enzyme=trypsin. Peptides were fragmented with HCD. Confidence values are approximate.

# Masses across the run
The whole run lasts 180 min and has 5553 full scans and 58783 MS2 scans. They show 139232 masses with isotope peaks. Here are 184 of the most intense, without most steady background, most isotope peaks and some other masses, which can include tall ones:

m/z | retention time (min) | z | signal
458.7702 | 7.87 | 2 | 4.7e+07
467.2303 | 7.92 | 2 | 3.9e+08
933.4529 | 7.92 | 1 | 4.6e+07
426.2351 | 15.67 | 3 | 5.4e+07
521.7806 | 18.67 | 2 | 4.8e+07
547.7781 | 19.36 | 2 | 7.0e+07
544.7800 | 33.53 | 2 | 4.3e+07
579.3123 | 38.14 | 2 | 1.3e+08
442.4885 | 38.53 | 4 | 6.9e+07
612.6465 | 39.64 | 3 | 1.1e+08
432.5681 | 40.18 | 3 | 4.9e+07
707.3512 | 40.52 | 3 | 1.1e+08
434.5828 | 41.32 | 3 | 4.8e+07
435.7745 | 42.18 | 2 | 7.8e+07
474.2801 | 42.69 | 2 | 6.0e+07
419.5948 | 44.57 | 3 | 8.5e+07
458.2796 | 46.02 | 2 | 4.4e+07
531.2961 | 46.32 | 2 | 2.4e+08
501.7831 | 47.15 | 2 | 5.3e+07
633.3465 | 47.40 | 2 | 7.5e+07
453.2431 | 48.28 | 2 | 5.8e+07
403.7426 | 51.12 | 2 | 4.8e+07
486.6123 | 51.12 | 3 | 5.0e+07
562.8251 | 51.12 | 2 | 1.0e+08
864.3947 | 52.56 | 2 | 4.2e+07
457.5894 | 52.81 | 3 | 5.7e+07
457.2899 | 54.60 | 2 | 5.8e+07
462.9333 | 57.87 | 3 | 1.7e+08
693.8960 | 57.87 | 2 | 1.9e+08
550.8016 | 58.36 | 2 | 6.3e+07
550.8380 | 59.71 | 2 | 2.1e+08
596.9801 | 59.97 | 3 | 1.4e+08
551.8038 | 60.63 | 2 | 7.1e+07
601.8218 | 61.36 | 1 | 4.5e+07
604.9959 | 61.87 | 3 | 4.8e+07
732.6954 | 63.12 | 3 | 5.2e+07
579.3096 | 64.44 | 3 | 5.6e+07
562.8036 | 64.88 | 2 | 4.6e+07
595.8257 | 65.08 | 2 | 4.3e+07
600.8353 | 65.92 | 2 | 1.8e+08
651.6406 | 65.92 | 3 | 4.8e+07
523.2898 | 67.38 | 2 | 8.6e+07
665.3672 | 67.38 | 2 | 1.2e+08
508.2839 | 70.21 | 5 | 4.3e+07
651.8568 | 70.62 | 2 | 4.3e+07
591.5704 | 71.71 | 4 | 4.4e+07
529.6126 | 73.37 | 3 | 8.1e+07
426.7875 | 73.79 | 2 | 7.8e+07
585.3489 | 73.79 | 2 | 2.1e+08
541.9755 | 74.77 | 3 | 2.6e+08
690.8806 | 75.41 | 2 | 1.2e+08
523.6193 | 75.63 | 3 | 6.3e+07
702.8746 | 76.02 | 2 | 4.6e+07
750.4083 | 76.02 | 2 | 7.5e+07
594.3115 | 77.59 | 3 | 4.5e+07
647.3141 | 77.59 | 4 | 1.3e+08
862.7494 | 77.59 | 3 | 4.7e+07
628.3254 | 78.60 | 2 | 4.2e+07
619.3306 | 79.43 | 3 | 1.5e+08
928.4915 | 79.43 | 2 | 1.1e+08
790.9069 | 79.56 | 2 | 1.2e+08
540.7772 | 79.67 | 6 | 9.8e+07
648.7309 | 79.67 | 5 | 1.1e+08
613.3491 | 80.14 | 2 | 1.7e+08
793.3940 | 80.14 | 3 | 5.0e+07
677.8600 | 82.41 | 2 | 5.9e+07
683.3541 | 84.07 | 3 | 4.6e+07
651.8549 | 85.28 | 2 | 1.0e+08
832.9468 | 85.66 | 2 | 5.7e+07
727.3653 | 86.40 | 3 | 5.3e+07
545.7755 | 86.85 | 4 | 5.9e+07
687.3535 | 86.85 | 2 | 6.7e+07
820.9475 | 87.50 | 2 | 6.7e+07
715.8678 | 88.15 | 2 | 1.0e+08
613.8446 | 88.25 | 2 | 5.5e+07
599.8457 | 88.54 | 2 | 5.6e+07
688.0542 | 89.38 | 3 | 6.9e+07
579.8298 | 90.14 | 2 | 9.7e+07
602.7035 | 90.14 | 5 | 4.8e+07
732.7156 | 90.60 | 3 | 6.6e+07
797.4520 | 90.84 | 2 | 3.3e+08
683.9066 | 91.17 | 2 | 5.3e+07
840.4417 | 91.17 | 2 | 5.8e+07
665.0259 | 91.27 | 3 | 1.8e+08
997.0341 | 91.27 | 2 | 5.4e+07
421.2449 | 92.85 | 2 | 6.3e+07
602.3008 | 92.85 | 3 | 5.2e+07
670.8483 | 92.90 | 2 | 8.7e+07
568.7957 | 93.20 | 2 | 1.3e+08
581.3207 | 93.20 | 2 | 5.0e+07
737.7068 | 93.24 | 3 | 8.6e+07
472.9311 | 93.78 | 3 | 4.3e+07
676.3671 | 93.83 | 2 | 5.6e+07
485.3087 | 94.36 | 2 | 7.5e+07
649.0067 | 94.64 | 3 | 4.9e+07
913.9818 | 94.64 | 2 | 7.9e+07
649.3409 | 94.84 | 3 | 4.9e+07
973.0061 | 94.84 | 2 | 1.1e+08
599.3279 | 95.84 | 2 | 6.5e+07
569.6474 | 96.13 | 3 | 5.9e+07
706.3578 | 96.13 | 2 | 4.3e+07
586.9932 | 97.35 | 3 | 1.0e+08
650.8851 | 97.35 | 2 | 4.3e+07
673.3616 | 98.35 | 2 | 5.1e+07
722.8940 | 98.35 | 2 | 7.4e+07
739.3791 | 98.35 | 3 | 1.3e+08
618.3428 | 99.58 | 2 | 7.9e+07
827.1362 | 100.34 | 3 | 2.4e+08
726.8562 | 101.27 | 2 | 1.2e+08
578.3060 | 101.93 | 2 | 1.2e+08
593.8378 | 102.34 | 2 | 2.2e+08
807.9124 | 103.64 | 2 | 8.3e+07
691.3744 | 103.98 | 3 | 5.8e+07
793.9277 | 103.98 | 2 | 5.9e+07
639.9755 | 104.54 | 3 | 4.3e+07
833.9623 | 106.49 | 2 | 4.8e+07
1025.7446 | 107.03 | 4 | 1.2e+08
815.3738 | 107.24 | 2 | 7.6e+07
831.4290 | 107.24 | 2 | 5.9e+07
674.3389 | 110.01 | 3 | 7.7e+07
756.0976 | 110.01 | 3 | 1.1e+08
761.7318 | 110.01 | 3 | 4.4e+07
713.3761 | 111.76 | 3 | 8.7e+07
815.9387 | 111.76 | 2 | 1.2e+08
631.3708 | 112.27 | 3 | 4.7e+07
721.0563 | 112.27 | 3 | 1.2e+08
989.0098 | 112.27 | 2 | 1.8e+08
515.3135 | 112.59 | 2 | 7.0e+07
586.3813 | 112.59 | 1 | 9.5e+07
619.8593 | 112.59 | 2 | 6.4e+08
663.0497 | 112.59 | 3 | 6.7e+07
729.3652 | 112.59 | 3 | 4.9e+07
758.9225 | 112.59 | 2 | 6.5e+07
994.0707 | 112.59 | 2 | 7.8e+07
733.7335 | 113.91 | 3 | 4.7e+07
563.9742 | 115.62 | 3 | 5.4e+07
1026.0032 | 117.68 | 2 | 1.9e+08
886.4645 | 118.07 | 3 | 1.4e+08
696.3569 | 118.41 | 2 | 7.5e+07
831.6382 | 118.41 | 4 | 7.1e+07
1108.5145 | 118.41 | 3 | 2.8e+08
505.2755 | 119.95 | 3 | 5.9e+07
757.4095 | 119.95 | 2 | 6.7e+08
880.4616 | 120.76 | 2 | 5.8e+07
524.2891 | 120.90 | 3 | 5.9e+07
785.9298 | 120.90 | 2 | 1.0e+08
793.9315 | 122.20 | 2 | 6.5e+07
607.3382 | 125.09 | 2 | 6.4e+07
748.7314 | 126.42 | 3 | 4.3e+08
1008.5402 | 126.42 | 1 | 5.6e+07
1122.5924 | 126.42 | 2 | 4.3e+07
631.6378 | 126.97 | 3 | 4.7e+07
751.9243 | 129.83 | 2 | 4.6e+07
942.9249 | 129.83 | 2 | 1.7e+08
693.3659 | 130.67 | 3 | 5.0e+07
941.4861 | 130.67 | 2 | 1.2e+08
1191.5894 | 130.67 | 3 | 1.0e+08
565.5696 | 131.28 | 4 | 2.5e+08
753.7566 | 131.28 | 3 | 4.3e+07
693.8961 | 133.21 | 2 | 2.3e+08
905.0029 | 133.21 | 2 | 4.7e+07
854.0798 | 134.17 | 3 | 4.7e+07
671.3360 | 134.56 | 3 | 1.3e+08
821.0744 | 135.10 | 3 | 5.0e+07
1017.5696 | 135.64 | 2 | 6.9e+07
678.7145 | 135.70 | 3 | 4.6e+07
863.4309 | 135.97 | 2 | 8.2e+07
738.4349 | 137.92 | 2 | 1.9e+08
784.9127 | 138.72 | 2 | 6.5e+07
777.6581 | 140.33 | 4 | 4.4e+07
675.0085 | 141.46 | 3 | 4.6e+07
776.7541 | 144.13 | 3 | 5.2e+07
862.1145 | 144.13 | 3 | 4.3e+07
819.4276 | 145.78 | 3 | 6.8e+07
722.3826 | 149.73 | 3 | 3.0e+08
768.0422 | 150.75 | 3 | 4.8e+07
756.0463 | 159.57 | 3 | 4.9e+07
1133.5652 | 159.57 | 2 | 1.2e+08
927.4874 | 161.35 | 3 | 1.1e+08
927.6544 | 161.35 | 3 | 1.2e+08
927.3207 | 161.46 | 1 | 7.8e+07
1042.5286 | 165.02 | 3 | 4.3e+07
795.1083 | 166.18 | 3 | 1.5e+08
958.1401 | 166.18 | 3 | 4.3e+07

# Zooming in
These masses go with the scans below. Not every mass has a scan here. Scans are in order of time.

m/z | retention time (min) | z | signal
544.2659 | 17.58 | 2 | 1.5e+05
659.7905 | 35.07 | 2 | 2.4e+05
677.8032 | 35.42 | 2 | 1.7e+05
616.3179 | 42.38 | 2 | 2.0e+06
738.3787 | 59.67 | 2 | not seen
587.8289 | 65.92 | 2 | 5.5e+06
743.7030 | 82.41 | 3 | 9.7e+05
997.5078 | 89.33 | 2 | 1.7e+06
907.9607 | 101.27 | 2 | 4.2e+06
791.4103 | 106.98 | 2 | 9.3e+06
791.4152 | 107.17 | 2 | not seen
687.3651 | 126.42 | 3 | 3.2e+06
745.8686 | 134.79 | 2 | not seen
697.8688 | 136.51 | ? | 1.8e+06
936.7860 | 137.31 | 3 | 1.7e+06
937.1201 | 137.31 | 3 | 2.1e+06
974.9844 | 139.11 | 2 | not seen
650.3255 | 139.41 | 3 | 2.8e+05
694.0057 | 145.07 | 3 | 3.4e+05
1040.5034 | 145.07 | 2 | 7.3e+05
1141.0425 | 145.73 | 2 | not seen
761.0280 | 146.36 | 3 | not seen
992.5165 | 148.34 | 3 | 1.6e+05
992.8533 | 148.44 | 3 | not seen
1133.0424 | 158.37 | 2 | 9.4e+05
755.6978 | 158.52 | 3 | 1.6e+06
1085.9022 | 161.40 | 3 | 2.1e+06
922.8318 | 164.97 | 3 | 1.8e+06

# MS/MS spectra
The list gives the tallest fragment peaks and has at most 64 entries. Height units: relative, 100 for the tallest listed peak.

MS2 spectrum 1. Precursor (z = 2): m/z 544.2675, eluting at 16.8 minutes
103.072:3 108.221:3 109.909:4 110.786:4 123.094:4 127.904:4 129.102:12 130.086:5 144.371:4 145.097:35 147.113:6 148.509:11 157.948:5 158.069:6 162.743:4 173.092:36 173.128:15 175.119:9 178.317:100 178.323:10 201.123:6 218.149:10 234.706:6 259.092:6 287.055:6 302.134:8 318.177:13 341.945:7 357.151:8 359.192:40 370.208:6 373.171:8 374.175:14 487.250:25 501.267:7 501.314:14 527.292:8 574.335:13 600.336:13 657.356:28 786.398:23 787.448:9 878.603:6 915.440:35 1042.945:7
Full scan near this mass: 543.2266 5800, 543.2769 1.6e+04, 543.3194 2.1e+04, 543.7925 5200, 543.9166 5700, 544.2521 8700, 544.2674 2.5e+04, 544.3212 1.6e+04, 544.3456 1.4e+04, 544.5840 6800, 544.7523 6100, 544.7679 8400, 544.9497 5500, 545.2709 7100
Proposed peptide: TAEEGIGAPDK
Confidence: 99%
Fragment assignments: 359.192 = y3; 173.092 = b2; 915.440 = y9; 145.097 = a2; 657.356 = y7; 487.250 = y5; 786.398 = y8; 600.336 = y6; 129.102 = y1-H2O; 302.134 = b3; 259.092 = internal EE; 147.113 = y1; 130.086 = y1-NH3

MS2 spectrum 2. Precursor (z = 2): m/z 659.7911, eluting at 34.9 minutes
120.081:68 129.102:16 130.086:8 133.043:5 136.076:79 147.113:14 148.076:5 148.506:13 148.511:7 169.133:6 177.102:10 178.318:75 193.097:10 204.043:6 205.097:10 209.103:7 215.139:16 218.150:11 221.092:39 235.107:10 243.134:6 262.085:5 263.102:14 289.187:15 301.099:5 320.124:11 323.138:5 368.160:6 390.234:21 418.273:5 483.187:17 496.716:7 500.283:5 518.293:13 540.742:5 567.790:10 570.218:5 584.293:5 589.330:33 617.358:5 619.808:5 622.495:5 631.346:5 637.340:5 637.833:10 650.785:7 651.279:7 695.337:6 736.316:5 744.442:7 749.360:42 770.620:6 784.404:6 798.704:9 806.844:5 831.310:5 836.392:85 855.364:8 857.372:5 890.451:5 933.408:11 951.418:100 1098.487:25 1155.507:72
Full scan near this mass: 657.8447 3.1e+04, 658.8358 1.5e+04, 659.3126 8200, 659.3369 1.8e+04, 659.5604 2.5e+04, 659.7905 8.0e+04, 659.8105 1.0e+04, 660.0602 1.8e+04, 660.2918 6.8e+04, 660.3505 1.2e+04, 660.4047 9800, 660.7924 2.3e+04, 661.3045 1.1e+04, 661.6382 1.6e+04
Proposed peptide: YGFDSC(cam)AQTAAK
Confidence: 99%
Fragment assignments: 951.418 = y9; 836.392 = y8; 136.076 = immonium Y; 1155.507 = y11; 120.081 = immonium F; 749.360 = y7; 221.092 = b2; 589.330 = y6; 1098.487 = y10; 390.234 = y4; 483.187 = b4; 129.102 = y1-H2O; 289.187 = y3; 263.102 = internal FD; 147.113 = y1; 518.293 = y5; 218.150 = y2; 320.124 = internal GFD; 933.408 = y9-H2O; 193.097 = a2; 205.097 = internal GF; 177.102 = internal GF-CO; 235.107 = internal FD-CO; 130.086 = y1-NH3; 651.279 = prec-NH3²⁺; 650.785 = prec-H2O²⁺; 368.160 = b3; 570.218 = b5; 540.742 = y10-H2O²⁺; 500.283 = y5-H2O; 133.043 = immonium C(cam)

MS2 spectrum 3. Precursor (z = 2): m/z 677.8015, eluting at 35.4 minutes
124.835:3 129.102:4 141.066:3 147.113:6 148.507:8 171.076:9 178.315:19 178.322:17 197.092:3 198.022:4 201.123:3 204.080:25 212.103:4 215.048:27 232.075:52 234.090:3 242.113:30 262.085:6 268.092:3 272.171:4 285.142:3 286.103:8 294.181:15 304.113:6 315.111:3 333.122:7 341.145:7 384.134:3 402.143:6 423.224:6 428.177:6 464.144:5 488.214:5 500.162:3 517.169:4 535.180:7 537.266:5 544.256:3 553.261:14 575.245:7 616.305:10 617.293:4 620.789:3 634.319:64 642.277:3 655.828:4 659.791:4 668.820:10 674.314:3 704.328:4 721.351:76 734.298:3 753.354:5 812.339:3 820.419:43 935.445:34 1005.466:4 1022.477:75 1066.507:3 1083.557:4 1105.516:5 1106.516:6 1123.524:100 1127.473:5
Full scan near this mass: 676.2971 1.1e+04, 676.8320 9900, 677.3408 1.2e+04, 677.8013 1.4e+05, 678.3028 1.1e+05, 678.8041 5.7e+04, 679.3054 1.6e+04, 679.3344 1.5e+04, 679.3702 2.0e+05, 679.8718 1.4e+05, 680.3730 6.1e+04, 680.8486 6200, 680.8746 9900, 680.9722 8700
Proposed peptide: AC(cam)TSDVSPNEFK
Confidence: 99%
Fragment assignments: 1123.524 = y10; 721.351 = y6; 1022.477 = y9; 634.319 = y5; 232.075 = b2; 820.419 = y7; 935.445 = y8; 204.080 = a2; 294.181 = y2; 553.261 = y10-H2O²⁺; 616.305 = y5-H2O; 286.103 = internal TSD-H2O; 333.122 = b3; 341.145 = internal PNE; 535.180 = b5; 147.113 = y1; 1106.516 = y10-H2O+i; 423.224 = y3; 428.177 = internal SPNE; 304.113 = internal TSD; 262.085 = internal C(cam)T; 402.143 = b4-H2O; 1105.516 = y10-H2O; 464.144 = internal C(cam)TSD; 488.214 = internal PNEF; 537.266 = y4; 517.169 = b5-H2O; 617.293 = y5-NH3; 129.102 = y1-H2O; 212.103 = internal PN; 704.328 = y6-NH3; 642.277 = y11²⁺; 315.111 = b3-H2O; 234.090 = internal C(cam)T-CO

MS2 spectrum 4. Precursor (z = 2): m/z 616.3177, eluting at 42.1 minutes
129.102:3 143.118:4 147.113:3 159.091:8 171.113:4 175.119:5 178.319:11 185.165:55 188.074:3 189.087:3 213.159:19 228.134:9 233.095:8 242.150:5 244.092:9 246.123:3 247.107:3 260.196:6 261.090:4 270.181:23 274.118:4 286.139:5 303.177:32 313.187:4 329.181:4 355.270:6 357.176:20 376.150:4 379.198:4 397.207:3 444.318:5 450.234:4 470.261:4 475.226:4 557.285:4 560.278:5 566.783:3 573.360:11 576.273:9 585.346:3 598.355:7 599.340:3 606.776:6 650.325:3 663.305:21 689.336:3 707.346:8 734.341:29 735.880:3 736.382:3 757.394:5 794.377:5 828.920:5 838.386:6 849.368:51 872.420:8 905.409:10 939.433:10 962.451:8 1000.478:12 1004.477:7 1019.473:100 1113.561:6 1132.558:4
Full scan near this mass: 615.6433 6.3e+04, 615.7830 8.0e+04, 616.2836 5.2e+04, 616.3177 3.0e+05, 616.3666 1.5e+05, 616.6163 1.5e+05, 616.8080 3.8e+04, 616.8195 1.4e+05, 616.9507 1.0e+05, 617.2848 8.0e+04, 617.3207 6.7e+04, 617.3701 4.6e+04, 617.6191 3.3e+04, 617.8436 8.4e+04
Proposed peptide: VIGLDASTGDQR
Confidence: 99%
Fragment assignments: 1019.473 = y10; 185.165 = a2; 849.368 = y8; 303.177 = y2; 734.341 = y7; 270.181 = b3; 663.305 = y6; 357.176 = internal GLDA; 213.159 = b2; 576.273 = y5; 244.092 = internal DQ; 962.451 = y9; 286.139 = internal GLD; 175.119 = y1; 475.226 = y4; 143.118 = internal IG-CO; 171.113 = internal IG; 1132.558 = y11; 566.783 = y11²⁺; 189.087 = internal ST

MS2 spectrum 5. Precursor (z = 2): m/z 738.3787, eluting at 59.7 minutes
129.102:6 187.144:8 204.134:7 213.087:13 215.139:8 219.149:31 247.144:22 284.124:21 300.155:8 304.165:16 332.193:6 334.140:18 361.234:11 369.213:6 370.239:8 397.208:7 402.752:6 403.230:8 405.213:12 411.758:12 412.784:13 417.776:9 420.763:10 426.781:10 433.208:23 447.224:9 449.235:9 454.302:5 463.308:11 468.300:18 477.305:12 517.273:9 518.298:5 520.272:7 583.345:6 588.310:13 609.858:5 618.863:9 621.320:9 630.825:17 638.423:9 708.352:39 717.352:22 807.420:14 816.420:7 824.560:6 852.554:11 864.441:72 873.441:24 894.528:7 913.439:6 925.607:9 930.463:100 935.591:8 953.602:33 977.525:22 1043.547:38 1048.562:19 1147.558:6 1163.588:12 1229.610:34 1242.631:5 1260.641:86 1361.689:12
Proposed peptide: VFGEIGGVEANAQGK
Confidence: 99%
Fragment assignments: 930.463 = y10; 1043.547 = y11; 1229.610 = y13; 219.149 = a2; 873.441 = y9; 433.208 = b4; 247.144 = b2; 717.352 = y7; 334.140 = internal FGE; 304.165 = b3; 588.310 = y6; 405.213 = a4; 517.273 = y5; 447.224 = internal FGEI; 403.230 = y4; 300.155 = internal GEI; 816.420 = y8; 204.134 = y2; 129.102 = y1-H2O; 332.193 = y3; 913.439 = y10-NH3

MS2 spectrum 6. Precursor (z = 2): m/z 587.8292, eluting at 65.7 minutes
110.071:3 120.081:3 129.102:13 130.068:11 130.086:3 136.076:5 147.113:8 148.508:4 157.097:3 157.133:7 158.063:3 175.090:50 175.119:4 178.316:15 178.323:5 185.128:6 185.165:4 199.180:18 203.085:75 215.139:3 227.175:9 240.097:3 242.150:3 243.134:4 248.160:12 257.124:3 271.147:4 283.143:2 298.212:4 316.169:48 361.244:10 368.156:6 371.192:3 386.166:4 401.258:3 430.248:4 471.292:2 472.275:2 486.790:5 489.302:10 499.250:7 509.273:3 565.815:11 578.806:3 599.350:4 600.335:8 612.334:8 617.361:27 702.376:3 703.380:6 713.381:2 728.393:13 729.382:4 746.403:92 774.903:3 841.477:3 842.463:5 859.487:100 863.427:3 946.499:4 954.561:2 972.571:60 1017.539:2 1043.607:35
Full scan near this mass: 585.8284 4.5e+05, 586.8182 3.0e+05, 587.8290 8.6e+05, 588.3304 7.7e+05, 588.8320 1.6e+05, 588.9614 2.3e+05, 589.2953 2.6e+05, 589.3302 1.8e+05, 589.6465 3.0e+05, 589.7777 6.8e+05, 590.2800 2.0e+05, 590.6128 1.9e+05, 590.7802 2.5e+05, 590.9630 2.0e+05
Proposed peptide: MALLEQQLTK
Confidence: 99%
Fragment assignments: 859.487 = y7; 746.403 = y6; 203.085 = b2; 972.571 = y8; 175.090 = a2; 316.169 = b3; 1043.607 = y9; 617.361 = y5; 199.180 = internal LL-CO; 129.102 = y1-H2O; 728.393 = y6-H2O; 248.160 = y2; 361.244 = y3; 489.302 = y4; 227.175 = internal LL; 147.113 = y1; 600.335 = y5-NH3; 499.250 = internal LEQQ; 157.133 = internal AL-CO; 185.128 = internal AL; 368.156 = internal EQQ-H2O; 486.790 = y8²⁺; 842.463 = y7-NH3; 430.248 = y7²⁺; 599.350 = y5-H2O; 729.382 = y6-NH3; 386.166 = internal EQQ; 243.134 = internal LE; 298.212 = internal ALL; 242.150 = internal QL; 257.124 = internal QQ; 841.477 = y7-H2O; 130.086 = y1-NH3; 215.139 = internal LT; 371.192 = internal LEQ; 954.561 = y8-H2O; 472.275 = y4-NH3; 471.292 = y4-H2O

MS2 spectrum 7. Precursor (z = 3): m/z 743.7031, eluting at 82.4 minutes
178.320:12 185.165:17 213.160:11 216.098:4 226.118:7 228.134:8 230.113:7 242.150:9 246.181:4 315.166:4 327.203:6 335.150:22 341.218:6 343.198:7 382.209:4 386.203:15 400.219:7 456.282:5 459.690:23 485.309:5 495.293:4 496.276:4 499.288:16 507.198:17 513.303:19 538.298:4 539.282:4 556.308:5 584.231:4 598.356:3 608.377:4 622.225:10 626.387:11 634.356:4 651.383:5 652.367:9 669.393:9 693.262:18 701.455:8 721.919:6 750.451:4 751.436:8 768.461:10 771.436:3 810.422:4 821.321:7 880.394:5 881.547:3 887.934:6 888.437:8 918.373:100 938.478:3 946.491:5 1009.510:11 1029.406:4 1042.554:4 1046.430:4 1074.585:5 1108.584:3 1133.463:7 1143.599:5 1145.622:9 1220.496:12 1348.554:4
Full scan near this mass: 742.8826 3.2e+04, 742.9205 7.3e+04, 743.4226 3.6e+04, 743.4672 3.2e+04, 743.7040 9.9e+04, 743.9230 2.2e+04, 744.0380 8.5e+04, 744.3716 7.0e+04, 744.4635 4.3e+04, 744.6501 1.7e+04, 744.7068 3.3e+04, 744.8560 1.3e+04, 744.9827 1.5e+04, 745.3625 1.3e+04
Proposed peptide: VLNAGTLVLQSSQPQADGDC(cam)R
Confidence: 99%
Fragment assignments: 918.373 = y8; 459.690 = y8²⁺; 335.150 = y2; 693.262 = y6; 185.165 = a2; 507.198 = y4; 1220.496 = y11; 213.160 = b2; 768.461 = b8; 622.225 = y5; 242.150 = internal LQ; 669.393 = b7; 652.367 = b7-NH3; 228.134 = internal LN; 751.436 = b8-NH3; 226.118 = internal QP; 821.321 = y7; 1133.463 = y10; 230.113 = internal AGT; 343.198 = internal AGTL; 341.218 = internal VLQ; 327.203 = b3; 556.308 = b6; 651.383 = b7-H2O; 750.451 = b8-H2O; 1046.430 = y9; 538.298 = b6-H2O; 539.282 = b6-NH3; 216.098 = internal QS; 1348.554 = y12; 584.231 = internal PQADGD; 1029.406 = y9-NH3; 881.547 = b9
Another precursor seems to contribute: VLSGVGGQYNFVAQGHALEGAR (3+), giving 456.282 = b5; 513.303 = b6; 810.422 = y8; 938.478 = y9; 1009.510 = y10; 1108.584 = y11

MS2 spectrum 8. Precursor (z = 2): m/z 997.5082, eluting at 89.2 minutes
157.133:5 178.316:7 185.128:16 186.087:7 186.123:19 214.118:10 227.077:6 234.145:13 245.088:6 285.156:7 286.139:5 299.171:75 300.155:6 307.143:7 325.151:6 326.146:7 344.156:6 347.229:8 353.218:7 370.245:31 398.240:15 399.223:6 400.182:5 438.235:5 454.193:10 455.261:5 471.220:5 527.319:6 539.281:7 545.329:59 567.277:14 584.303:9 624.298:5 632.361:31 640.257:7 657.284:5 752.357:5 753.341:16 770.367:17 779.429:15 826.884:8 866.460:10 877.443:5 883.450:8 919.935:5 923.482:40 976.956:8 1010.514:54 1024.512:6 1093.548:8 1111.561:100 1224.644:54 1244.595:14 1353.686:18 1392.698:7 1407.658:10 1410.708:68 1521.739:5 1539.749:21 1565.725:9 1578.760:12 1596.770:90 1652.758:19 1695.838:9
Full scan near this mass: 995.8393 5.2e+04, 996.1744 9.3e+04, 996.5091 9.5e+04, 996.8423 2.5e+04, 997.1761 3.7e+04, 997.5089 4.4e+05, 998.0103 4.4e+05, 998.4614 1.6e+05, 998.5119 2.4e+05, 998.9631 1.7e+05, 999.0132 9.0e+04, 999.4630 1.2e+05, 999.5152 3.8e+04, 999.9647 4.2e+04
Proposed peptide: IANVGEGEITSGSFSPTLSK
Confidence: 99%
Fragment assignments: 1111.561 = y11; 1596.770 = y16; 299.171 = b3; 1410.708 = y14; 545.329 = y5; 1224.644 = y12; 1010.514 = y10; 923.482 = y9; 632.361 = y6; 370.245 = a4; 1539.749 = y15; 186.123 = internal NV-CO; 1353.686 = y13; 770.367 = b8; 753.341 = b8-NH3; 185.128 = b2; 779.429 = y7; 398.240 = b4; 567.277 = b6-NH3; 234.145 = y2; 1578.760 = y16-H2O; 866.460 = y8; 214.118 = internal NV; 584.303 = b6; 1695.838 = y17; 347.229 = y3; 883.450 = b9; 1093.548 = y11-H2O; 1392.698 = y14-H2O; 186.087 = internal AN; 285.156 = internal ANV; 300.155 = internal GEI; 527.319 = y5-H2O; 399.223 = internal SPTL; 455.261 = b5; 624.298 = b7-NH3; 157.133 = a2; 752.357 = b8-H2O; 438.235 = b5-NH3; 286.139 = internal VGE; 1521.739 = y15-H2O; 400.182 = internal NVGE

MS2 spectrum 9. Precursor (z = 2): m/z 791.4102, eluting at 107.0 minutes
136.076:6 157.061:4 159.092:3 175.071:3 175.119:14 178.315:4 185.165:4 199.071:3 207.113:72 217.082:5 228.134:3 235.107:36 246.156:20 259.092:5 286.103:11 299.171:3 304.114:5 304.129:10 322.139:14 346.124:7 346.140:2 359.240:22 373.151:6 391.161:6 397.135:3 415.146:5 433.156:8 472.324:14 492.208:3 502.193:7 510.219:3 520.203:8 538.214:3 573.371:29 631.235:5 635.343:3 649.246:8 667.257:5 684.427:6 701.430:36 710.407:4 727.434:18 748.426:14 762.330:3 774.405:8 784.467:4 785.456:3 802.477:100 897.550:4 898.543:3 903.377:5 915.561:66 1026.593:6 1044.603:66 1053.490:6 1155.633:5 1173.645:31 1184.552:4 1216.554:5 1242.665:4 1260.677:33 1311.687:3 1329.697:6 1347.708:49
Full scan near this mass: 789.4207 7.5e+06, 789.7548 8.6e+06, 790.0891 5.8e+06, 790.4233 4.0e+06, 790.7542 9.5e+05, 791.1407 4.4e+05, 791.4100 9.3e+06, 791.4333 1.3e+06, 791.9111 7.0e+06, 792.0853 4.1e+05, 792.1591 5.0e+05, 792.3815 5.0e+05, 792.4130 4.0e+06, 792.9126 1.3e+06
Proposed peptide: SFSSEELTQTLLAR
Confidence: 99%
Fragment assignments: 802.477 = y7; 207.113 = a2; 915.561 = y8; 1044.603 = y9; 1347.708 = y12; 701.430 = y6; 235.107 = b2; 1260.677 = y11; 1173.645 = y10; 573.371 = y5; 359.240 = y3; 246.156 = y2; 175.119 = y1; 322.139 = b3; 472.324 = y4; 286.103 = internal SSE-H2O; 304.129 = b3-H2O; 649.246 = b6-H2O; 433.156 = internal SSEE; 520.203 = b5-H2O; 346.124 = internal SEE; 1026.593 = y9-H2O; 391.161 = b4-H2O; 1329.697 = y12-H2O; 667.257 = b6; 259.092 = internal EE; 217.082 = internal SE; 1155.633 = y10-H2O; 304.114 = internal SSE; 157.061 = internal SS-H2O; 784.467 = y7-H2O; 1242.665 = y11-H2O; 897.550 = y8-H2O; 199.071 = internal SE-H2O; 762.330 = b7-H2O; 538.214 = b5; 898.543 = y8-NH3; 510.219 = a5; 175.071 = internal SS; 785.456 = y7-NH3

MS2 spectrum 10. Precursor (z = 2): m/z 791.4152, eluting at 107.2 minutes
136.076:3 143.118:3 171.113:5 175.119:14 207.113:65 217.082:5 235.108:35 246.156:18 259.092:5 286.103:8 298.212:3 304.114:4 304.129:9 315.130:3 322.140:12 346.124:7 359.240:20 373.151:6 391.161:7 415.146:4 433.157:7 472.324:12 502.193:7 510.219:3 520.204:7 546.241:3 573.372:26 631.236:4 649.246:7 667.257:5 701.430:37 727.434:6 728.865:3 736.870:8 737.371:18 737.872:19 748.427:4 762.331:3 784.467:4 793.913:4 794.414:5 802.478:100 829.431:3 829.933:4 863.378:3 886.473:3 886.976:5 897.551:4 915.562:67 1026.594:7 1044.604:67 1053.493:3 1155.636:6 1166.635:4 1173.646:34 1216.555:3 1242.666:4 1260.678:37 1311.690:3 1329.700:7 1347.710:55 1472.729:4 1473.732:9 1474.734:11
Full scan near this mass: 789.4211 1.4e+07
The same precursor as scan 9 and at about the same time. Recurring here: scan 9's y5, y6, y7, y8, y9, y10, y11 and y12.
Proposed peptide: SFSSEELTQTLLAR
Confidence: 90%
Fragment assignments: 802.478 = y7; 915.562 = y8; 1044.604 = y9; 207.113 = a2; 1347.710 = y12; 1260.678 = y11; 701.430 = y6; 235.108 = b2; 1173.646 = y10; 573.372 = y5; 359.240 = y3; 246.156 = y2; 175.119 = y1; 472.324 = y4; 322.140 = b3; 304.129 = b3-H2O; 286.103 = internal SSE-H2O; 433.157 = internal SSEE; 520.204 = b5-H2O; 649.246 = b6-H2O; 391.161 = b4-H2O; 1026.594 = y9-H2O; 346.124 = internal SEE; 1329.700 = y12-H2O; 1155.636 = y10-H2O; 667.257 = b6; 217.082 = internal SE; 259.092 = internal EE; 1242.666 = y11-H2O; 784.467 = y7-H2O; 304.114 = internal SSE; 897.551 = y8-H2O; 863.378 = b8-H2O; 762.331 = b7-H2O; 298.212 = internal LLA

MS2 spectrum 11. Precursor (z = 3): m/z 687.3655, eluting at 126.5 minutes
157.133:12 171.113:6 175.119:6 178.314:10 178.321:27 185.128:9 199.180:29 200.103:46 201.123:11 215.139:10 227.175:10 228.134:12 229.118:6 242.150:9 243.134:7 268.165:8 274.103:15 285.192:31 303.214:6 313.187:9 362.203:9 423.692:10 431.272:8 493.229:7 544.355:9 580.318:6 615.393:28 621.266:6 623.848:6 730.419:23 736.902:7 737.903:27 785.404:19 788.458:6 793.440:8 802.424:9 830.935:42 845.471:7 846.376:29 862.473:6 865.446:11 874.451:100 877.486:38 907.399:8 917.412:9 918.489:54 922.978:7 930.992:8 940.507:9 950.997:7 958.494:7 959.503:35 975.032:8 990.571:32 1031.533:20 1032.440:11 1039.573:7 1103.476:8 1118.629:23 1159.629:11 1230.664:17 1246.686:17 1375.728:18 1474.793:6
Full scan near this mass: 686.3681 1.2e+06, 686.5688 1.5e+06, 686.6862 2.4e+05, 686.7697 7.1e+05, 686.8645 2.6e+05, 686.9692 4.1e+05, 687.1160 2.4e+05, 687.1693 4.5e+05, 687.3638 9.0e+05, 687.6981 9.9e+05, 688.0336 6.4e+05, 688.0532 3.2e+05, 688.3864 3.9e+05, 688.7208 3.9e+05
Proposed peptide: AAGLSGEVEQQLFDALQRK
Confidence: 99%
Fragment assignments: 874.451 = y15²⁺; 200.103 = b3; 830.935 = y14²⁺; 877.486 = y7; 959.503 = y17²⁺; 990.571 = y8; 285.192 = a4; 615.393 = y5; 737.903 = y12²⁺; 730.419 = y6; 1118.629 = y9; 1375.728 = y11; 1246.686 = y10; 274.103 = internal SGE; 201.123 = internal LS; 865.446 = y15-H2O²⁺; 313.187 = b4; 242.150 = internal QL; 802.424 = y13²⁺; 544.355 = y4; 431.272 = y3; 930.992 = y16²⁺; 950.997 = y17-NH3²⁺; 1474.793 = y12; 303.214 = y2; 229.118 = internal EV; 171.113 = internal GL; 623.848 = y10²⁺
Another precursor seems to contribute: AITISVLQMADAPQDMEAR (3+), giving 175.119 = y1; 185.128 = b2; 621.266 = y5; 846.376 = y7; 917.412 = y8; 1032.440 = y9; 1103.476 = y10

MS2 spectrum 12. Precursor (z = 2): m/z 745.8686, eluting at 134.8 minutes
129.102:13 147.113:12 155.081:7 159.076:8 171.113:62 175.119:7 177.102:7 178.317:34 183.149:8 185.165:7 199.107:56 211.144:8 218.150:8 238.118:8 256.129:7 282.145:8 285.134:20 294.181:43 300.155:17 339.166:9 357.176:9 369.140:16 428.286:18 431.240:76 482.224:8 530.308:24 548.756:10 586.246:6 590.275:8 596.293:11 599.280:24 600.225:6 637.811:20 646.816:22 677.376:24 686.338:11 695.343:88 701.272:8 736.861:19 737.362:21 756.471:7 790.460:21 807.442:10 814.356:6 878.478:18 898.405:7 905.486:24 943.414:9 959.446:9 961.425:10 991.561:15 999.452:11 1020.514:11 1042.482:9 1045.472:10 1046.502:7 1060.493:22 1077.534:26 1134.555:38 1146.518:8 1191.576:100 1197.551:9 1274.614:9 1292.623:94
Proposed peptide: no confident match

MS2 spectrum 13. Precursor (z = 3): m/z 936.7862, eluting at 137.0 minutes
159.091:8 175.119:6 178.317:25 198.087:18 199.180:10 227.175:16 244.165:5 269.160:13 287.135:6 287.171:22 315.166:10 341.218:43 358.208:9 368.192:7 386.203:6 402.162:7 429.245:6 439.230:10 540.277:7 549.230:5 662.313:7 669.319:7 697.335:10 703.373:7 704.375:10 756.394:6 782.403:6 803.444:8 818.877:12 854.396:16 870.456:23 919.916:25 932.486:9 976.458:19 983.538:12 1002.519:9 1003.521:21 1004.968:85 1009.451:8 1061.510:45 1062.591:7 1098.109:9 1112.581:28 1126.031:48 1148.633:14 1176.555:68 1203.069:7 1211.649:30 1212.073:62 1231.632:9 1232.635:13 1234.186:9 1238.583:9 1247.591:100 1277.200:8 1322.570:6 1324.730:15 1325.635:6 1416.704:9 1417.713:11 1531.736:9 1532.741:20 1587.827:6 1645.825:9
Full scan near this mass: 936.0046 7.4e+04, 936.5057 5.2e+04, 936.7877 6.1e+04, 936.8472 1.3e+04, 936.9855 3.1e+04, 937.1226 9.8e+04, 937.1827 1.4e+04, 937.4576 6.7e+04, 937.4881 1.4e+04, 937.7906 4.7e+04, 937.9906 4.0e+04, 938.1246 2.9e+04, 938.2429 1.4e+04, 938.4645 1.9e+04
Proposed peptide: GTGVAATELGLMAGADRVEGC(cam)LFGNGER
Confidence: 99%
Fragment assignments: 1247.591 = y24²⁺; 1004.968 = y19²⁺; 1176.555 = y22²⁺; 1212.073 = y23²⁺; 1126.031 = y21²⁺; 1061.510 = y20²⁺; 919.916 = y17²⁺; 287.171 = a4; 976.458 = y18²⁺; 198.087 = b3-H2O; 854.396 = y16²⁺; 818.877 = y15²⁺; 697.335 = y12²⁺; 439.230 = b6-H2O; 315.166 = b4; 1238.583 = y24-H2O²⁺; 358.208 = a5; 1009.451 = y9; 1203.069 = y23-H2O²⁺; 368.192 = b5-H2O; 540.277 = b7-H2O; 669.319 = b8-H2O; 175.119 = y1; 1325.635 = y26²⁺; 287.135 = y2-NH3; 386.203 = b5; 782.403 = b9-H2O

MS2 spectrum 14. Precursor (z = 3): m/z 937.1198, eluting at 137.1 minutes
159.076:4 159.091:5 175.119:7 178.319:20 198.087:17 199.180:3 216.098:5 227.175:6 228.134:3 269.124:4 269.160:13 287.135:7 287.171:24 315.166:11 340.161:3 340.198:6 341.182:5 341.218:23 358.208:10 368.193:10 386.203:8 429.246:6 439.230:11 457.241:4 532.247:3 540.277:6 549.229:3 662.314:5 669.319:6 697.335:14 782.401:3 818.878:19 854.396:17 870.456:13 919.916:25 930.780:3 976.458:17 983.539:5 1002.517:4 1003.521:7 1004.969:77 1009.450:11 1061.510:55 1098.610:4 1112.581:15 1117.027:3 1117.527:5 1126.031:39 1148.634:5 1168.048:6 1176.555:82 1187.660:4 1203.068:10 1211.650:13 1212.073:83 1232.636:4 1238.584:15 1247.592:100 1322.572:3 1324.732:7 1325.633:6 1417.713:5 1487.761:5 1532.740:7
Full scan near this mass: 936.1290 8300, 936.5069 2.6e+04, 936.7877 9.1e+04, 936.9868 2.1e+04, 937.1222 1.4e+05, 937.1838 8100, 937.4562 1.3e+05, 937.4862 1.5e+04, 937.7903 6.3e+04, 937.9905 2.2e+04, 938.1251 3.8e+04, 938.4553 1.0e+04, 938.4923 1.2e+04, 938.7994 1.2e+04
Proposed peptide: GTGVAATELGLMAGADRVEGC(cam)LFGNGER isolated at M+1
Confidence: 99%
Fragment assignments: 1247.592 = y24²⁺; 1212.073 = y23²⁺; 1176.555 = y22²⁺; 1004.969 = y19²⁺; 1061.510 = y20²⁺; 1126.031 = y21²⁺; 919.916 = y17²⁺; 287.171 = a4; 818.878 = y15²⁺; 976.458 = y18²⁺; 198.087 = b3-H2O; 854.396 = y16²⁺; 1238.584 = y24-H2O²⁺; 697.335 = y12²⁺; 439.230 = b6-H2O; 1009.450 = y9; 315.166 = b4; 1203.068 = y23-H2O²⁺; 368.193 = b5-H2O; 358.208 = a5; 386.203 = b5; 175.119 = y1; 287.135 = y2-NH3; 540.277 = b7-H2O; 1325.633 = y26²⁺; 669.319 = b8-H2O; 429.246 = a6; 1168.048 = y22-NH3²⁺; 1117.527 = y21-NH3²⁺; 216.098 = b3; 159.076 = b2; 457.241 = b6; 340.161 = y6²⁺; 930.780 = prec-H2O³⁺; 1117.027 = y21-H2O²⁺; 782.401 = b9-H2O; 532.247 = y5; 228.134 = internal GVA

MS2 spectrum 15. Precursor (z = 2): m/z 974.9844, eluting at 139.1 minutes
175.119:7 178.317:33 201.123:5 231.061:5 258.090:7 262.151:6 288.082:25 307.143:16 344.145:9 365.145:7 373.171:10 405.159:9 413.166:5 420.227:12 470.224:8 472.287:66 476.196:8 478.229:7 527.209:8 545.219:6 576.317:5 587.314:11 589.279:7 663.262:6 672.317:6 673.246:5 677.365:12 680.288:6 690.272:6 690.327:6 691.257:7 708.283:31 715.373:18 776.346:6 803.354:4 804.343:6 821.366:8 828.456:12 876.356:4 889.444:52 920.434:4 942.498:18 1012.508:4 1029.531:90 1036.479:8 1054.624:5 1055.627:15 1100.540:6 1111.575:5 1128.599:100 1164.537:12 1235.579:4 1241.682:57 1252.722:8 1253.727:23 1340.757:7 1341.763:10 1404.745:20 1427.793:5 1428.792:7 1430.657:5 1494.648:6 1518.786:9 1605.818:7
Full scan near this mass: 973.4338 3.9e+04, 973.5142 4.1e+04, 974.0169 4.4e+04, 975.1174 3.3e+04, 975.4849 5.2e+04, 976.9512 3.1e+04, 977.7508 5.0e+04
Proposed peptide: DDLSNYIVSNIQDPISR
Confidence: 99%
Fragment assignments: 1128.599 = y10; 1029.531 = y9; 472.287 = y4; 1241.682 = y11; 708.283 = b6; 1404.745 = y12; 942.498 = y8; 715.373 = y6; 828.456 = y7; 587.314 = y5; 344.145 = b3; 1518.786 = y13; 821.366 = b7; 527.209 = b5-H2O; 1605.818 = y14; 365.145 = internal SNY; 175.119 = y1; 691.257 = b6-NH3; 478.229 = internal LSNY; 690.272 = b6-H2O; 680.288 = a6; 804.343 = b7-NH3; 262.151 = y2; 545.219 = b5; 201.123 = internal LS; 1111.575 = y10-NH3; 413.166 = b4-H2O; 231.061 = b2; 1012.508 = y9-NH3; 920.434 = b8; 803.354 = b7-H2O

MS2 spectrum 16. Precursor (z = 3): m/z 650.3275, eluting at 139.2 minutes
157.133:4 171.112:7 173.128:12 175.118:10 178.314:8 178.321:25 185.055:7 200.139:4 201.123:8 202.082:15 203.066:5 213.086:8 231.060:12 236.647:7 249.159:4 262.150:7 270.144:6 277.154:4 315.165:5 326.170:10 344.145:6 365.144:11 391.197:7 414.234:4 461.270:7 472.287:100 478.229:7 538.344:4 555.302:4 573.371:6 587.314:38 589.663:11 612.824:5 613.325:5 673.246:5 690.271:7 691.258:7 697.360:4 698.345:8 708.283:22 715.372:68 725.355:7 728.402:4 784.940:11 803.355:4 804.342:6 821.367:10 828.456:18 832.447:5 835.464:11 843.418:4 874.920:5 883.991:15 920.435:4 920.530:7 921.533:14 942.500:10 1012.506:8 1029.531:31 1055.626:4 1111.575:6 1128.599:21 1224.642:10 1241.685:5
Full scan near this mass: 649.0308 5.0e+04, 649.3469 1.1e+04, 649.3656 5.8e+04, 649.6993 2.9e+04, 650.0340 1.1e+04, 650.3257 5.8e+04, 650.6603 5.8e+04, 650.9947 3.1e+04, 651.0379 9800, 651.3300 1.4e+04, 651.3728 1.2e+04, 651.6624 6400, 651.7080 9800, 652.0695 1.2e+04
The same neutral mass as scan 15, in a different charge state and at about the same time. The peaks in common include that scan's y4, y5, y6, y7, y8, y9, y10 and y11.
Proposed peptide: DDLSNYIVSNIQDPISR
Confidence: 99%
Fragment assignments: 472.287 = y4; 715.372 = y6; 587.314 = y5; 1029.531 = y9; 708.283 = b6; 1128.599 = y10; 828.456 = y7; 202.082 = internal SN; 231.060 = b2; 173.128 = internal LS-CO; 365.144 = internal SNY; 942.500 = y8; 175.118 = y1; 821.367 = b7; 326.170 = internal DPI; 213.086 = internal DP; 1012.506 = y9-NH3; 201.123 = internal LS; 698.345 = y6-NH3; 236.647 = y4²⁺; 691.258 = b6-NH3; 262.150 = y2; 478.229 = internal LSNY; 690.271 = b6-H2O; 391.197 = internal NYI; 344.145 = b3; 804.342 = b7-NH3; 1111.575 = y10-NH3; 203.066 = a2; 315.165 = internal LSN; 1241.685 = y11; 249.159 = internal YI-CO; 414.234 = internal IVSN; 920.435 = b8; 277.154 = internal YI; 803.355 = b7-H2O; 697.360 = y6-H2O

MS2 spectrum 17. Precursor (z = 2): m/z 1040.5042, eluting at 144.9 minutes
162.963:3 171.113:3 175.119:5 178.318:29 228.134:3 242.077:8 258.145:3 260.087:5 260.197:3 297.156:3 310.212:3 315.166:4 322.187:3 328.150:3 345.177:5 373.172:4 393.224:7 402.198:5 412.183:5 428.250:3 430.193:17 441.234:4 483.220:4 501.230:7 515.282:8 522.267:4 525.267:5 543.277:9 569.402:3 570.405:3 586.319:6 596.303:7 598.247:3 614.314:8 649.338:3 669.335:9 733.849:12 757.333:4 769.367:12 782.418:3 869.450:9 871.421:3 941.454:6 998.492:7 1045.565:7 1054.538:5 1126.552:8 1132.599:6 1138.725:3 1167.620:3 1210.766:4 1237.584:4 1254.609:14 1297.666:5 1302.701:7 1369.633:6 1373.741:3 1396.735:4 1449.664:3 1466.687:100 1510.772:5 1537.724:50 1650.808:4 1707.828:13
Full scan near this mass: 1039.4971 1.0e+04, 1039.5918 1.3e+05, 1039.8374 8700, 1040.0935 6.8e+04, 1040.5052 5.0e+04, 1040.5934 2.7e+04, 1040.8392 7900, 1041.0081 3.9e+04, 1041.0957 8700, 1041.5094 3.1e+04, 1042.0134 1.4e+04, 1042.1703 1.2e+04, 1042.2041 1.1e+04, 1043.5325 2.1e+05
Proposed peptide: DSGIGIAPDQQESIFEAFR
Confidence: 99%
Fragment assignments: 1466.687 = y12; 1537.724 = y13; 430.193 = b5; 1254.609 = y10; 1707.828 = y15; 733.849 = y12²⁺; 769.367 = y13²⁺; 543.277 = b6; 669.335 = y5; 869.450 = y7; 515.282 = a6; 1126.552 = y9; 614.314 = b7; 242.077 = b3-H2O; 596.303 = b7-H2O; 998.492 = y8; 393.224 = y3; 1369.633 = y11; 586.319 = a7; 175.119 = y1; 345.177 = a4; 260.087 = b3; 412.183 = b5-H2O; 525.267 = b6-H2O; 402.198 = a5; 522.267 = y4; 373.172 = b4; 315.166 = internal SGIG; 1650.808 = y14; 1237.584 = y10-NH3; 228.134 = internal GIG; 258.145 = internal SGI; 322.187 = y2; 171.113 = internal GI; 1449.664 = y12-NH3; 598.247 = internal PDQQE; 782.418 = y6

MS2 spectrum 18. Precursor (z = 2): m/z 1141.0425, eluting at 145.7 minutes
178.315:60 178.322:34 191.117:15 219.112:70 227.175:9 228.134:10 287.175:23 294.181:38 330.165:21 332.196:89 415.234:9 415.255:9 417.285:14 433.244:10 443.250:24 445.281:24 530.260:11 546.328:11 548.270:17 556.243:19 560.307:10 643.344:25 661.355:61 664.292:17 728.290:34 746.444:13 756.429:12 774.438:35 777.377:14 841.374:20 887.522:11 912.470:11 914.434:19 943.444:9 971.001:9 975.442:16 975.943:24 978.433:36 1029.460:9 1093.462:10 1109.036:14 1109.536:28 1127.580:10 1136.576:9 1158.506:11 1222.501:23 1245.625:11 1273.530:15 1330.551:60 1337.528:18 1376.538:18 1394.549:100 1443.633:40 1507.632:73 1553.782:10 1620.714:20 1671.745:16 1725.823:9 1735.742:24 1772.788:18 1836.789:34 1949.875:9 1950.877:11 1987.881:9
Proposed peptide: FAILTDILGDEDHLGDM(ox)DFK
Confidence: 99%
Fragment assignments: 1394.549 = y12; 332.196 = b3; 1507.632 = y13; 219.112 = b2; 661.355 = b6; 1330.551 = y12-CH4SO; 1443.633 = y13-CH4SO; 294.181 = y2; 978.433 = y8; 774.438 = b7; 728.290 = y6; 1836.789 = y16; 1109.536 = prec-CH4SO²⁺+i; 643.344 = b6-H2O; 1735.742 = y15; 443.250 = internal ILTD; 445.281 = b4; 975.943 = y17²⁺+i; 1222.501 = y10; 330.165 = internal LTD; 841.374 = y7; 1620.714 = y14; 914.434 = y8-CH4SO; 556.243 = y4; 1772.788 = y16-CH4SO; 1376.538 = y12-H2O; 1337.528 = y11; 664.292 = y6-CH4SO; 1671.745 = y15-CH4SO; 975.442 = y17²⁺; 191.117 = a2; 1273.530 = y11-CH4SO; 777.377 = y7-CH4SO; 417.285 = a4; 1109.036 = prec-CH4SO²⁺; 746.444 = a7; 756.429 = b7-H2O; 1950.877 = y17+i; 887.522 = b8; 546.328 = b5; 1158.506 = y10-CH4SO; 1553.782 = b14; 1093.462 = y9; 1725.823 = b16; 227.175 = internal IL; 1987.881 = b18; 1949.875 = y17; 943.444 = y17-CH4SO²⁺; 1029.460 = y9-CH4SO

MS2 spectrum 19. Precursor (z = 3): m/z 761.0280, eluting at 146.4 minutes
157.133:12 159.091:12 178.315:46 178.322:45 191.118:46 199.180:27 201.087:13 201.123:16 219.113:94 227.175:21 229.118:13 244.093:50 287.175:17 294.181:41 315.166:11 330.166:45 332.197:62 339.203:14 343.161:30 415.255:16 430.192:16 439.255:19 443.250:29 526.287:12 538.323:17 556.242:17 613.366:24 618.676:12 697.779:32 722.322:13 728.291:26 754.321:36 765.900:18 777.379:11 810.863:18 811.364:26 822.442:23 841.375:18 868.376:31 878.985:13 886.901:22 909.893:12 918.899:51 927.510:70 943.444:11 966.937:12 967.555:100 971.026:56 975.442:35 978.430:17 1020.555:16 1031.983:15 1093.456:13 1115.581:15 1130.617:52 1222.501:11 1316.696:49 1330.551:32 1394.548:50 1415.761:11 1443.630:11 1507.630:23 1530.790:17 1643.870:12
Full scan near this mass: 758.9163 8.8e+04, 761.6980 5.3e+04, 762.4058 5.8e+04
The same neutral mass as scan 18, at another charge. Recurring here: that scan's y6, y7, y8, y9, y10, y12, y13 and y17²⁺.
Proposed peptide: FAILTDILGDEDHLGDM(ox)DFK
Confidence: 99%
Fragment assignments: 219.113 = b2; 332.197 = b3; 918.899 = y16²⁺; 1394.548 = y12; 191.118 = a2; 330.166 = internal LTD; 294.181 = y2; 754.321 = y13²⁺; 975.442 = y17²⁺; 697.779 = y12²⁺; 1330.551 = y12-CH4SO; 868.376 = y15²⁺; 443.250 = internal ILTD; 811.364 = y14²⁺+i; 728.291 = y6; 1507.630 = y13; 886.901 = y16-CH4SO²⁺; 810.863 = y14²⁺; 841.375 = y7; 556.242 = y4; 978.430 = y8; 1031.983 = y18²⁺; 722.322 = y13-CH4SO²⁺; 1093.456 = y9; 966.937 = y17-NH3²⁺; 909.893 = y16-H2O²⁺; 1222.501 = y10; 1443.630 = y13-CH4SO; 943.444 = y17-CH4SO²⁺; 777.379 = y7-CH4SO

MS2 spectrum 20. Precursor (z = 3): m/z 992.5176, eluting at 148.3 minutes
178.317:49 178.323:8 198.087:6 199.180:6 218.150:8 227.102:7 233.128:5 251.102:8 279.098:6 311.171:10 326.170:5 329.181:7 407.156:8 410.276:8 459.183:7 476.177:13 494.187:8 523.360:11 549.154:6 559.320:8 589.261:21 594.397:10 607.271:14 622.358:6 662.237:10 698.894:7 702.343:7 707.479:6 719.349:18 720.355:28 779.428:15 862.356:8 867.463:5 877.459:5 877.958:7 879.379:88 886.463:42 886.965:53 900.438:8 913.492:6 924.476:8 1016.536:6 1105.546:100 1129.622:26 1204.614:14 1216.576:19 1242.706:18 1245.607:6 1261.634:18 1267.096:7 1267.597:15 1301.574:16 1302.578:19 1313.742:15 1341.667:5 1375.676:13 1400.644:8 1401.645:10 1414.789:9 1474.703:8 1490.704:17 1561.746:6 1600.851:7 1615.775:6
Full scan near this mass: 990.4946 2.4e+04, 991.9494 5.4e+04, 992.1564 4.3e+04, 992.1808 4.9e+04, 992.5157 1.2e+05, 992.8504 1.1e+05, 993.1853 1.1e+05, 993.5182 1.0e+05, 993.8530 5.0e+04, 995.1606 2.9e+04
Proposed peptide: DYQSLLKPALLATADNGVLIC(cam)C(cam)NNLAK
Confidence: 99%
Fragment assignments: 1105.546 = y9; 879.379 = y7; 886.965 = b17²⁺+i; 886.463 = b17²⁺; 720.355 = b6; 1129.622 = b10; 589.261 = b5-H2O; 1242.706 = b11; 1261.634 = y11; 719.349 = y6; 1490.704 = y13; 1313.742 = b12; 607.271 = b5; 1204.614 = y10; 476.177 = b4-H2O; 1375.676 = y12; 311.171 = internal QSL-H2O; 1414.789 = b13; 407.156 = b3; 251.102 = a2; 410.276 = internal LKPA; 218.150 = y2; 494.187 = b4; 862.356 = y7-NH3; 559.320 = y5; 1600.851 = b15; 698.894 = b13-H2O²⁺; 329.181 = internal QSL; 702.343 = b6-H2O; 877.958 = b17-NH3²⁺; 1016.536 = b9; 279.098 = b2; 1561.746 = y14; 549.154 = internal C(cam)C(cam)NN; 877.459 = b17-H2O²⁺

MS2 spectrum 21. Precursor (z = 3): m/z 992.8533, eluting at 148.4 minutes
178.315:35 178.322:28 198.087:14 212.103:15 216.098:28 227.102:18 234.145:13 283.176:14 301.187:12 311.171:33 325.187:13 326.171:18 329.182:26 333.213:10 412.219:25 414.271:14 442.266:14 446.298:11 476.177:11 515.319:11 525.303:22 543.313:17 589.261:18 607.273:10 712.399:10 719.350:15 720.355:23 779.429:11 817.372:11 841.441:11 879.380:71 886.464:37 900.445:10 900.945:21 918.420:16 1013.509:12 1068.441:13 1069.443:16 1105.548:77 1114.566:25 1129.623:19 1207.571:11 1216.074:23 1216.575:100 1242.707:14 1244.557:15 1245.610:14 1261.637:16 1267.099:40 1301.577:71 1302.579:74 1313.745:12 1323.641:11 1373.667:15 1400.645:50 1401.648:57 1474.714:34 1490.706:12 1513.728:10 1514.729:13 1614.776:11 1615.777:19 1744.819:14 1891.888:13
Proposed peptide: DYQSLLKPALLATADNGVLIC(cam)C(cam)NNLAK isolated at M+1
Confidence: 90%
Fragment assignments: 1105.548 = y9; 879.380 = y7; 886.464 = b17²⁺; 311.171 = internal QSL-H2O; 329.182 = internal QSL; 720.355 = b6; 1129.623 = b10; 589.261 = b5-H2O; 1261.637 = y11; 719.350 = y6; 442.266 = internal QSLL; 1242.707 = b11; 1490.706 = y13; 1313.745 = b12; 476.177 = b4-H2O; 607.273 = b5

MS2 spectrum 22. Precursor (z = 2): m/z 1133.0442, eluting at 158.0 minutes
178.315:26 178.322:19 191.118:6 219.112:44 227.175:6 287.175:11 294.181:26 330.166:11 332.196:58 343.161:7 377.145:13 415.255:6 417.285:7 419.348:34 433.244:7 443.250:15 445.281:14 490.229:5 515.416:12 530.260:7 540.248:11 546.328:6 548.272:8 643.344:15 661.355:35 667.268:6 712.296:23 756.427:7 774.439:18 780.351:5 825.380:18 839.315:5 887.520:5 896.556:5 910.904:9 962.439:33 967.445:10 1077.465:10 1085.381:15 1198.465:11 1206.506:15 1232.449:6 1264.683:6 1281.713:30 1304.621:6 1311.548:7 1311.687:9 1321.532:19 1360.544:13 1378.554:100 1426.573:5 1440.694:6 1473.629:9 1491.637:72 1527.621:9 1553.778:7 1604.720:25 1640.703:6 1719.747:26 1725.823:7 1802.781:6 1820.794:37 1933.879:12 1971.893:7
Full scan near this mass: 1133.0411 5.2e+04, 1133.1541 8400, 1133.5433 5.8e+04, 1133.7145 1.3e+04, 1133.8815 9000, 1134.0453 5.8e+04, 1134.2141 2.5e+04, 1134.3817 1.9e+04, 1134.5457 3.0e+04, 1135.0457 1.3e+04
Relative to scan 19, the neutral mass is about 15.99 Da lighter. The peaks in common include that scan's b2, b3 and y2. Moved by the same mass: that scan's y4 to 540.248, y6 to 712.296, y7 to 825.380, y8 to 962.439, y9 to 1077.465.
Proposed peptide: FAILTDILGDEDHLGDMDFK
Confidence: 99%
Fragment assignments: 1378.554 = y12; 1491.637 = y13; 332.196 = b3; 219.112 = b2; 1820.794 = y16; 661.355 = b6; 962.439 = y8; 1719.747 = y15; 294.181 = y2; 1604.720 = y14; 712.296 = y6; 1321.532 = y11; 825.380 = y7; 774.439 = b7; 643.344 = b6-H2O; 443.250 = internal ILTD; 1206.506 = y10; 445.281 = b4; 1360.544 = y12-H2O; 1933.879 = y17; 330.166 = internal LTD; 540.248 = y4; 1077.465 = y9; 967.445 = y17²⁺; 910.904 = y16²⁺; 1473.629 = y13-H2O; 417.285 = a4; 1971.893 = b18; 756.427 = b7-H2O; 1553.778 = b14; 1725.823 = b16; 227.175 = internal IL; 191.118 = a2; 1802.781 = y16-H2O; 1440.694 = b13; 546.328 = b5; 887.520 = b8

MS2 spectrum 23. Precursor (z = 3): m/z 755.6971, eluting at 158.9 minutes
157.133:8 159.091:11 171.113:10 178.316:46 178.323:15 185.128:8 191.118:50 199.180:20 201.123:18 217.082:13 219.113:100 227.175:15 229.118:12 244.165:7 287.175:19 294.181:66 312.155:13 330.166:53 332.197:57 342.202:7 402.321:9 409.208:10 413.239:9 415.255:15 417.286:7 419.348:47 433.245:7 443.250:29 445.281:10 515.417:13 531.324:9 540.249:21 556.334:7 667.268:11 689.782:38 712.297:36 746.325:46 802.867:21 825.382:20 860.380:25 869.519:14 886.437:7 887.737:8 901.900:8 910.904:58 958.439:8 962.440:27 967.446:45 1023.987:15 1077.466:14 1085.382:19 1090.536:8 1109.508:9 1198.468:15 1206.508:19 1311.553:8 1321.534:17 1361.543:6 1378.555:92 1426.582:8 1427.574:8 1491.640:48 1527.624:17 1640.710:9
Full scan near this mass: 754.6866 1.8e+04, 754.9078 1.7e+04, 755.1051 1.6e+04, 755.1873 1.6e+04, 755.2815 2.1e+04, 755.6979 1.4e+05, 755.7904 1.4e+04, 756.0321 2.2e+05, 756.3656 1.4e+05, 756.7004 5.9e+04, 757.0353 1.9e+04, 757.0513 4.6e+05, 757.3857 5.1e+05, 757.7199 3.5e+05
The same neutral mass as scan 22, in a different charge state. The peaks in common include that scan's y8, y9, y10, y11, y12, y13, y16²⁺ and y17²⁺.
Proposed peptide: FAILTDILGDEDHLGDMDFK
Confidence: 99%
Fragment assignments: 219.113 = b2; 1378.555 = y12; 294.181 = y2; 910.904 = y16²⁺; 332.197 = b3; 330.166 = internal LTD; 191.118 = a2; 1491.640 = y13; 746.325 = y13²⁺; 967.446 = y17²⁺; 689.782 = y12²⁺; 712.297 = y6; 443.250 = internal ILTD; 962.440 = y8; 860.380 = y15²⁺; 540.249 = y4; 802.867 = y14²⁺; 199.180 = internal IL-CO; 825.382 = y7; 1206.508 = y10; 201.123 = internal DI-CO; 1321.534 = y11; 1023.987 = y18²⁺; 227.175 = internal IL; 869.519 = b8-H2O; 1077.466 = y9; 312.155 = internal LTD-H2O; 217.082 = internal TD; 229.118 = internal DI; 445.281 = b4; 171.113 = internal LG; 409.208 = y3; 157.133 = internal AI-CO; 901.900 = y16-H2O²⁺; 958.439 = y17-H2O²⁺; 185.128 = internal AI; 342.202 = internal DIL; 417.286 = a4; 1361.543 = y12-NH3

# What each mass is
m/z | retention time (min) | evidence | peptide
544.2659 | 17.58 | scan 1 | TAEEGIGAPDK
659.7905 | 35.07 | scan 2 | YGFDSC(cam)AQTAAK
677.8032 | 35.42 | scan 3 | AC(cam)TSDVSPNEFK
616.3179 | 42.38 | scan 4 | VIGLDASTGDQR
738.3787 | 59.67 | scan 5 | VFGEIGGVEANAQGK
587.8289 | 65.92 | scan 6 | MALLEQQLTK
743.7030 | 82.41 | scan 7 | VLNAGTLVLQSSQPQADGDC(cam)R
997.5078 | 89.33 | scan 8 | IANVGEGEITSGSFSPTLSK
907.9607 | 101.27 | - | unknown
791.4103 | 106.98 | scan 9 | SFSSEELTQTLLAR
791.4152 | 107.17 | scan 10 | SFSSEELTQTLLAR
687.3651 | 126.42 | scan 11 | AAGLSGEVEQQLFDALQRK
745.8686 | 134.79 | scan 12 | unknown
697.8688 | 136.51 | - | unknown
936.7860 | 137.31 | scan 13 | GTGVAATELGLMAGADRVEGC(cam)LFGNGER
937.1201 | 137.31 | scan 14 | GTGVAATELGLMAGADRVEGC(cam)LFGNGER isolated at M+1
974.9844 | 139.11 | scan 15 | DDLSNYIVSNIQDPISR
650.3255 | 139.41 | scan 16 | DDLSNYIVSNIQDPISR
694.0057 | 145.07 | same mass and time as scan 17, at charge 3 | DSGIGIAPDQQESIFEAFR
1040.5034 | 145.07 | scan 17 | DSGIGIAPDQQESIFEAFR
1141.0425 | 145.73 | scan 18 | FAILTDILGDEDHLGDM(ox)DFK
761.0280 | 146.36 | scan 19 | FAILTDILGDEDHLGDM(ox)DFK
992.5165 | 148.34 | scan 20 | DYQSLLKPALLATADNGVLIC(cam)C(cam)NNLAK
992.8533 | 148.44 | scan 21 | DYQSLLKPALLATADNGVLIC(cam)C(cam)NNLAK isolated at M+1
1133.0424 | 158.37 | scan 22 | FAILTDILGDEDHLGDMDFK
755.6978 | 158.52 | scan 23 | FAILTDILGDEDHLGDMDFK
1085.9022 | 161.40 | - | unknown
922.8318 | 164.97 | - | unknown